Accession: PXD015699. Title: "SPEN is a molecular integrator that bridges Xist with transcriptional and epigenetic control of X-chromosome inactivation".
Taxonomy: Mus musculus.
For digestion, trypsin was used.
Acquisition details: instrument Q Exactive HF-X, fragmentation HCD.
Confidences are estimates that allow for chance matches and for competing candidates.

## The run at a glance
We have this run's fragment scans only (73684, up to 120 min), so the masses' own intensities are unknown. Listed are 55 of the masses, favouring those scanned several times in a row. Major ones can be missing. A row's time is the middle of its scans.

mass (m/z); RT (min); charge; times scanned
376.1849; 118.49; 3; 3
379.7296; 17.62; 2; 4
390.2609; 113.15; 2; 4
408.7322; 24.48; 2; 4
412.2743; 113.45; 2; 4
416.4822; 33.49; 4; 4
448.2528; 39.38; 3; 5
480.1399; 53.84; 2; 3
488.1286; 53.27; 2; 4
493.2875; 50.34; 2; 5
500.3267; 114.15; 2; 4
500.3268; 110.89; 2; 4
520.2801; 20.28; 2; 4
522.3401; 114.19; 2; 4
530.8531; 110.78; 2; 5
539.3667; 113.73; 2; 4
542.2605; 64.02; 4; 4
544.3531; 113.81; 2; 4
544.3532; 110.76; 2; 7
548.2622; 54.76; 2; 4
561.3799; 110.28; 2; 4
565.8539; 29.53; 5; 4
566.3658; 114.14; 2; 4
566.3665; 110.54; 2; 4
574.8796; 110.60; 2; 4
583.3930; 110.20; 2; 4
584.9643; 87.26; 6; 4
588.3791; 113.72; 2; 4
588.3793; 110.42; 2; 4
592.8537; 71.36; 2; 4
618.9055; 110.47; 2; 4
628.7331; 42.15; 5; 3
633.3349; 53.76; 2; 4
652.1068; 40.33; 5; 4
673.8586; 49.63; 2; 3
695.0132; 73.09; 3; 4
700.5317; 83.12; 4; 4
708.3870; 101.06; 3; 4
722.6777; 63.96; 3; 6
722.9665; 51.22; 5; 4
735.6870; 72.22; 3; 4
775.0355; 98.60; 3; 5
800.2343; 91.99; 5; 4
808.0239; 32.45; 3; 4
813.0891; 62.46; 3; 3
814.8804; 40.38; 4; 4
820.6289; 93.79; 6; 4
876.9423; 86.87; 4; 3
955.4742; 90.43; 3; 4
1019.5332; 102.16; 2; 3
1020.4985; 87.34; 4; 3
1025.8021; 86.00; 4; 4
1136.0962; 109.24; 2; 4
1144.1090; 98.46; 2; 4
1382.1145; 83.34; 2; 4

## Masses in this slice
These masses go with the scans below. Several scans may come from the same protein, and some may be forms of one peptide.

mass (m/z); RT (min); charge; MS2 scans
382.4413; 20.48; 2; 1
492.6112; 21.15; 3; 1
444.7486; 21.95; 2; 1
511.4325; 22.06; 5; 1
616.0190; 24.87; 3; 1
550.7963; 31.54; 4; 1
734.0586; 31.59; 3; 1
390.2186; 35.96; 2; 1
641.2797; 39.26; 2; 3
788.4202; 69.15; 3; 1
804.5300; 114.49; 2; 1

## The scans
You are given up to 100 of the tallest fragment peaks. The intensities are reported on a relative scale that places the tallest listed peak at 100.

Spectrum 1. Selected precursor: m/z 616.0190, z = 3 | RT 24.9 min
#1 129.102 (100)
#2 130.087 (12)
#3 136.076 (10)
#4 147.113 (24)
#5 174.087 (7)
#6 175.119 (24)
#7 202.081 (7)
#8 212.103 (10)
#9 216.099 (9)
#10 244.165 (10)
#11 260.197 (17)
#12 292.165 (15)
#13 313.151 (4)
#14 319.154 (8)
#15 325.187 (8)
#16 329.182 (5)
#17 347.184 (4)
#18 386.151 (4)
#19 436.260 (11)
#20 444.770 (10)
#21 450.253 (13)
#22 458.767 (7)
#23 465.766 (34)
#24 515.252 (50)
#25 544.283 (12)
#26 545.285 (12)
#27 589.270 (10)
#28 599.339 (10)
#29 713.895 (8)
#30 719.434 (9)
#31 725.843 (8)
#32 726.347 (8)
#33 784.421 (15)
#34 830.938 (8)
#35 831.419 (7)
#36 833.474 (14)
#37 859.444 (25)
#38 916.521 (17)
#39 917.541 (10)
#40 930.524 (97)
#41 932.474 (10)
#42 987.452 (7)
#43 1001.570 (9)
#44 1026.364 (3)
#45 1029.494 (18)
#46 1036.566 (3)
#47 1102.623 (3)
Annotation:
129.102 y1-H2O
130.087 y1-NH3
136.076 Imm-Y
147.113 y1
260.197 y2
292.165 b2
313.151 int. PNT
325.187 int. PLN
329.182 int. LNT
450.253 b8-NH3 2+
458.767 b8 2+
465.766 y8 2+
713.895 y13 2+
719.434 y6
833.474 y7
916.521 b8
930.524 y8
1001.570 y9
1102.623 y10
Peptide matches:
1. KYKPLNTAPNTTKEIK	0.99

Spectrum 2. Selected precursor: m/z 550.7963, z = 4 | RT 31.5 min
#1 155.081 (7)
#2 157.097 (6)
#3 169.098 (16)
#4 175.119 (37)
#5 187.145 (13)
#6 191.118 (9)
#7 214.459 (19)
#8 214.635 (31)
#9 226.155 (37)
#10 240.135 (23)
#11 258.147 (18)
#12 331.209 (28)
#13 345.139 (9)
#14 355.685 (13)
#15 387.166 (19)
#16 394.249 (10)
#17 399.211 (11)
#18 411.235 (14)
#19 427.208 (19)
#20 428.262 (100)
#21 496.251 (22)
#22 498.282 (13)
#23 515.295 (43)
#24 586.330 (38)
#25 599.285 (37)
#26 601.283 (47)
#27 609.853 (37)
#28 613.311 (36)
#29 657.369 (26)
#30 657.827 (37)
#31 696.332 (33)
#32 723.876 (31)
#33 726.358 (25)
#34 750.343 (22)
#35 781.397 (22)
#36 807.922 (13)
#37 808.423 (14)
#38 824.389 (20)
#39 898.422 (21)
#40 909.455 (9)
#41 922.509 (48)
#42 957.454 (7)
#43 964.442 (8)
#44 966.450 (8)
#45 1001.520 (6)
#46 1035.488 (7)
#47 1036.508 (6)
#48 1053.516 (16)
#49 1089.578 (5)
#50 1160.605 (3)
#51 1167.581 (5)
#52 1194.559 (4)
Annotation:
155.081 int. PG
157.097 int. GV
169.098 int. PA
175.119 y1
191.118 a2
214.635 y4 2+
226.155 int. PK
240.135 int. APA
258.147 y5 2+
331.209 y3
355.685 b7 2+
399.211 a4
411.235 y4-NH3
427.208 b4
428.262 y4
515.295 y5
586.330 y6
613.311 b6
657.369 y7
723.876 b15 2+
781.397 b8
807.922 b17 2+
808.423 y9-NH3
909.455 b9
922.509 y10
1035.488 b11-H2O
1053.516 b11
Peptide matches:
1. FAAHVSPAQGSPKPAPAASPGVR	0.99

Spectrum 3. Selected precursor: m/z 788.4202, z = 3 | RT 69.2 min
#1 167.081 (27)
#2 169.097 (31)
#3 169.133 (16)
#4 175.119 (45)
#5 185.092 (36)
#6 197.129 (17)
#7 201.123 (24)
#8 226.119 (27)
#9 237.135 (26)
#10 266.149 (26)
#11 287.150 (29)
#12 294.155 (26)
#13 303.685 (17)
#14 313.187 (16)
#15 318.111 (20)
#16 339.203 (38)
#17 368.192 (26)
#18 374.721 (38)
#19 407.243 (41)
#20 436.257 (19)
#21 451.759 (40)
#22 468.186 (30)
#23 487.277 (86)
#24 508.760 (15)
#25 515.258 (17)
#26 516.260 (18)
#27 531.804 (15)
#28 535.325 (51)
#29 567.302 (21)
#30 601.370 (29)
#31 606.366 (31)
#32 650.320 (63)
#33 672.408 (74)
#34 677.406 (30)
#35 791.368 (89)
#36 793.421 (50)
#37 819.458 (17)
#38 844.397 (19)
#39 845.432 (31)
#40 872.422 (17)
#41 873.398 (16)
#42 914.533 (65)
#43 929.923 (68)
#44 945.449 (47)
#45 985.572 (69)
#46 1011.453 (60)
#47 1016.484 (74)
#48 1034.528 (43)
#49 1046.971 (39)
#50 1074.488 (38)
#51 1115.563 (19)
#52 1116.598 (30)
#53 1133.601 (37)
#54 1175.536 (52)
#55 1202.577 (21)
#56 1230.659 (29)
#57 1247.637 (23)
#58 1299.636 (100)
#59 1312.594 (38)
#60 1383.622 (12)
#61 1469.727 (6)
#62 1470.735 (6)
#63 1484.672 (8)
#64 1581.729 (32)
Annotation:
237.135 b2
294.155 b3
313.187 int. LAQ
407.243 b4
508.760 b11-H2O 2+
567.302 b12 2+
601.370 y5
672.408 y6
793.421 b8
914.533 y8
985.572 y9
1034.528 b11
1116.598 y10
1133.601 b12
1230.659 y11
1247.637 b13
Peptide matches:
1. VHGLPTTSPSGVNMAELAQQVVK	0.99
Likely co-fragmented peptide: QWTSMMEGLPSVATQEATMHK (3+), giving y4 516.260, y7 844.397, y8 945.449, y9 1016.484, y12 1299.636

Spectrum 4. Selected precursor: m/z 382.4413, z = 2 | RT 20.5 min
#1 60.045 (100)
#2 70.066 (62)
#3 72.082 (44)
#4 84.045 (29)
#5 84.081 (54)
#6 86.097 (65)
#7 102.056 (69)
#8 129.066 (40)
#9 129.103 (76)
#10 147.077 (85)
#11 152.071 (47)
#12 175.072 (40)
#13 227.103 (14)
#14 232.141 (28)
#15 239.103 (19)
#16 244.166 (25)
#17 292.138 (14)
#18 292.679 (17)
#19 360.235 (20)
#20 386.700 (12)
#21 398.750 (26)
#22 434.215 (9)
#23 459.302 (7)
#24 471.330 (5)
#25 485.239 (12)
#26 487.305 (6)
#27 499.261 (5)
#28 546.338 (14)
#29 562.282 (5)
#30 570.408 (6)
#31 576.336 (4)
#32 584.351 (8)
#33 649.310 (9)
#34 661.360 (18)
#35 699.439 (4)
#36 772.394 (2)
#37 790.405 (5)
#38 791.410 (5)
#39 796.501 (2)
Annotation: none made
Peptide matches: no reliable match

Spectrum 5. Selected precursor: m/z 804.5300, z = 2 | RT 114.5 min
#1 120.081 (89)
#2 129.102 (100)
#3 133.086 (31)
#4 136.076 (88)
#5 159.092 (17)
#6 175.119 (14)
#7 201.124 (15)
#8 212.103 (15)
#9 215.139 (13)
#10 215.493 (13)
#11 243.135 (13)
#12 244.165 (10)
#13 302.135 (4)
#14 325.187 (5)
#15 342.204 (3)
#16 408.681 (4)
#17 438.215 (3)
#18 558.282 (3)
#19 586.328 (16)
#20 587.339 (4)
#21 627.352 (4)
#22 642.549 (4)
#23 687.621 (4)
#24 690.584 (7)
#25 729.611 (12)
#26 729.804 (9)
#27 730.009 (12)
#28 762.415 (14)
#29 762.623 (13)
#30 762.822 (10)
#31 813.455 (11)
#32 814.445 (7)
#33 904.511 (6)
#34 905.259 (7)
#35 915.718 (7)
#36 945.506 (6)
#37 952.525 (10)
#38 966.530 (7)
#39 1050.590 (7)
Annotation: none made
Peptide matches: none found

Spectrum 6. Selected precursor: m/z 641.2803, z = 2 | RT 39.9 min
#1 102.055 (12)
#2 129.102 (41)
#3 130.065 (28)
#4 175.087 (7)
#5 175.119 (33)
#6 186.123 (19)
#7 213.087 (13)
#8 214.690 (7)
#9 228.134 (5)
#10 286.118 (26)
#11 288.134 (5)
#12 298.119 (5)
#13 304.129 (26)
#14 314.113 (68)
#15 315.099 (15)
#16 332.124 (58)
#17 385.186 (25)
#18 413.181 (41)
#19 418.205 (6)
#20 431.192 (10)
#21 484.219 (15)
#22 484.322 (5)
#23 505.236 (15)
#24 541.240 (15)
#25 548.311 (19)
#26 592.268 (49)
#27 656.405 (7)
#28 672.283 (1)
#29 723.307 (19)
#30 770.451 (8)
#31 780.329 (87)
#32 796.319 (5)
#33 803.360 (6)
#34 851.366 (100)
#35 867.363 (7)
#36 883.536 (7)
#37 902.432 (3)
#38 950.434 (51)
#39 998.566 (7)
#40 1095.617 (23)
Annotation: none made
Peptide matches: unidentified

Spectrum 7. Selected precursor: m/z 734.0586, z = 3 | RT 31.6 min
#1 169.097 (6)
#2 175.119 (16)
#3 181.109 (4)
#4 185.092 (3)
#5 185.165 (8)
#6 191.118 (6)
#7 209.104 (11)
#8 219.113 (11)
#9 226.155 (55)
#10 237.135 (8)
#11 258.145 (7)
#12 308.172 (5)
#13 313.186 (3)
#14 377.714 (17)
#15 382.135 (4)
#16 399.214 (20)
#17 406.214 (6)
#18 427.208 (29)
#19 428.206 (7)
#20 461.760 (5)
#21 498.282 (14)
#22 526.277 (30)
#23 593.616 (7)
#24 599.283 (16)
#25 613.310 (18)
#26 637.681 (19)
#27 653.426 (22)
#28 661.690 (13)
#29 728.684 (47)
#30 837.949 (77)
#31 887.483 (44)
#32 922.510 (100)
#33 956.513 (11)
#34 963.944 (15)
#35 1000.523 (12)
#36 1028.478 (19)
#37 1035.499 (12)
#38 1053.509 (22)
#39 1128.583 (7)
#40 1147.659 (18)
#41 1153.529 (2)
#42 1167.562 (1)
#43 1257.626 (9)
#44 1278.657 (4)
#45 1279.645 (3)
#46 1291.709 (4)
Same neutral mass as scan 2, at another charge and at about the same time. Recurring here: that scan's b4, b6, b11, y1 and y10.
Annotation:
169.097 int. PA
175.119 y1
181.109 int. AH-CO
185.092 int. SP
191.118 a2
209.104 int. AH
219.113 b2
226.155 int. PK
237.135 int. HV
308.172 int. AHV
313.186 int. SPK
377.714 y8 2+
399.214 a4
427.208 b4
461.760 y10 2+
498.282 a5
526.277 b5
613.310 b6
637.681 y20 3+
837.949 y18 2+
887.483 y19 2+
922.510 y10
1035.499 b11-H2O
1053.509 b11
1147.659 y12
1278.657 b13
1291.709 y14
Peptide matches:
1. FAAHVSPAQGSPKPAPAASPGVR	0.90

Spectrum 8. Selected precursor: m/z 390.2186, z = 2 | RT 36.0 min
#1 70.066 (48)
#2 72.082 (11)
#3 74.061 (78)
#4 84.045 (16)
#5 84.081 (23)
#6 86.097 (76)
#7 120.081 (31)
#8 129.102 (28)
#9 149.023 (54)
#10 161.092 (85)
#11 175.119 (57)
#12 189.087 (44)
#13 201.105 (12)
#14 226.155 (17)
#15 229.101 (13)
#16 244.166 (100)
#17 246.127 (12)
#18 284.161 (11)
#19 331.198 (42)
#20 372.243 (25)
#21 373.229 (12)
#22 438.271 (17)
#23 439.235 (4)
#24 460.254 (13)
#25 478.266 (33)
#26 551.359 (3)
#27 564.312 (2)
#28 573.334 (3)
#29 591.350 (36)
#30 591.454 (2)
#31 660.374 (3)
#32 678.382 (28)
Annotation:
70.066 Imm-P
74.061 a1
84.081 Imm-K-NH3
86.097 Imm-L/I
120.081 Imm-F
129.102 y1-H2O
161.092 a2
189.087 b2
226.155 y2-H2O
244.166 y2
284.161 b3-H2O
331.198 y3
460.254 y4-H2O
478.266 y4
591.350 y5
660.374 y6-H2O
678.382 y6
Peptide matches:
1. TSLFSPK	0.99

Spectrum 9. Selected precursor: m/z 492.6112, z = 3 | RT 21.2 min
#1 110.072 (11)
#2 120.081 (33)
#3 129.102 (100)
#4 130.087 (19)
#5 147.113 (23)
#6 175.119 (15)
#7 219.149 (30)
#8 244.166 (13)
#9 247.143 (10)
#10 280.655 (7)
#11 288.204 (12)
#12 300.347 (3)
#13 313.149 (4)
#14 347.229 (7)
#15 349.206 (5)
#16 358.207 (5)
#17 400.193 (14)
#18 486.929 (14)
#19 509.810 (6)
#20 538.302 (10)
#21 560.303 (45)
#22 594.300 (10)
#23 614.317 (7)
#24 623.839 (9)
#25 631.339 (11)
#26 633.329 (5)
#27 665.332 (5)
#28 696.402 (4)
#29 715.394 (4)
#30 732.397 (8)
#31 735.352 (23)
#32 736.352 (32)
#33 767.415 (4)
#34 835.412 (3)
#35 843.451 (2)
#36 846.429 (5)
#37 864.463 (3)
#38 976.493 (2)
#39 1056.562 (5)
Relative to scan 1, the neutral mass is about 370.22 Da lighter. Recurring here: that scan's y1. Moved by the same mass, divided by the ion's charge: that scan's y6 to 349.206 (y3 here), y8 to 560.303 (y5 here), y8 2+ to 280.655 (y5 2+ here), y9 to 631.339 (y6 here).
Annotation:
129.102 y1-H2O
130.087 y1-NH3
147.113 y1
280.655 y5 2+
313.149 int. PNT
349.206 y3
560.303 y5
614.317 y6-NH3
631.339 y6
846.429 y8
1056.562 y10
Peptide matches:
1. KYKPLNTAPNTTK	0.99

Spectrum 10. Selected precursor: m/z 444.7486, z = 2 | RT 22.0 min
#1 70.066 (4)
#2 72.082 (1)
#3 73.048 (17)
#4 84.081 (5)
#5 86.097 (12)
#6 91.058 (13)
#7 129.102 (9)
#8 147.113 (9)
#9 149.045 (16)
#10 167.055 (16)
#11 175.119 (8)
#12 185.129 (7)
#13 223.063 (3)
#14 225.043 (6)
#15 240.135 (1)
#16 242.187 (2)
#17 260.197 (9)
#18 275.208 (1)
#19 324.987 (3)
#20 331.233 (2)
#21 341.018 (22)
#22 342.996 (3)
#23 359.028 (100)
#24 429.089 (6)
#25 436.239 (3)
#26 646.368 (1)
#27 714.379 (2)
Annotation:
86.097 Imm-L/I
175.119 y1
436.239 precursor-NH3 2+
714.379 b6
Peptide matches:
1. REILSDR	0.40
2. GPSKEELK as its M+1 isotope	0.05

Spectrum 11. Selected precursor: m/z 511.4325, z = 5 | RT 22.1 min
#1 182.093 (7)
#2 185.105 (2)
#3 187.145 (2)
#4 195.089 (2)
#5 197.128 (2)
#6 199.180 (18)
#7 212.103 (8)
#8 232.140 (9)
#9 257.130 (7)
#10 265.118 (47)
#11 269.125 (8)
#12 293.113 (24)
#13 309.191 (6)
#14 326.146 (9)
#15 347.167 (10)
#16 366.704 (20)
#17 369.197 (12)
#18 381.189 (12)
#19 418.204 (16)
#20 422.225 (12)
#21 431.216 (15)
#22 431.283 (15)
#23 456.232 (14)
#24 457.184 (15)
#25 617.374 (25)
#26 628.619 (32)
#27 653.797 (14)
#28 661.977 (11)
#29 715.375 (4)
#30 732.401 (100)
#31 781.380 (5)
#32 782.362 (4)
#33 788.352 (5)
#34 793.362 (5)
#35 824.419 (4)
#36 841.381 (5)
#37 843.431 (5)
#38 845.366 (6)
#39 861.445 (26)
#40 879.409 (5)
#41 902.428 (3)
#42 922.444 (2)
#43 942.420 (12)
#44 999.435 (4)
Annotation:
185.105 y3 2+
212.103 b3
257.130 y5 2+
269.125 b4
326.146 b5
369.197 y3
456.232 y4
457.184 int. PGGGGM
628.619 y20 3+
788.352 y8
845.366 y9
942.420 y10
999.435 y11
Peptide matches:
1. GGPGGGGMVGGGGHRPHEGPGGSMGSGHR	0.90

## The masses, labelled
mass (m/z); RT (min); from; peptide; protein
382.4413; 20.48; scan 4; unlabelled; -
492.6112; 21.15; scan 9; KYKPLNTAPNTTK; Ppp1r10
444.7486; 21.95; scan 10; REILSDR (only a guess); Ppp1r10, if the peptide is right
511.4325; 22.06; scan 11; GGPGGGGMVGGGGHRPHEGPGGSMGSGHR; Ppp1r10
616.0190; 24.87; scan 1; KYKPLNTAPNTTKEIK; Ppp1r10
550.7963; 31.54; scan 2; FAAHVSPAQGSPKPAPAASPGVR; Tfeb
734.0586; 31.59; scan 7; FAAHVSPAQGSPKPAPAASPGVR; Tfeb
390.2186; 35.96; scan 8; TSLFSPK; Ndc1
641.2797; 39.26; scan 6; unlabelled; -
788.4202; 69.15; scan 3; VHGLPTTSPSGVNMAELAQQVVK; Tfeb
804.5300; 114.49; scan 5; unlabelled; -

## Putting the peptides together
- Scans 1, 9 and 11: 3 peptides of Serine/threonine-protein phosphatase 1 regulatory subunit 10 (Ppp1r10, Q80W00). These scans cover residues 262-277 and 738-766 of its 888 residues. Scan 10 may belong here too.
- Scans 2, 3 and 7: 2 peptides of Transcription factor EB (Tfeb, Q9R210). These scans cover residues 103-125 and 324-346 of its 475 residues.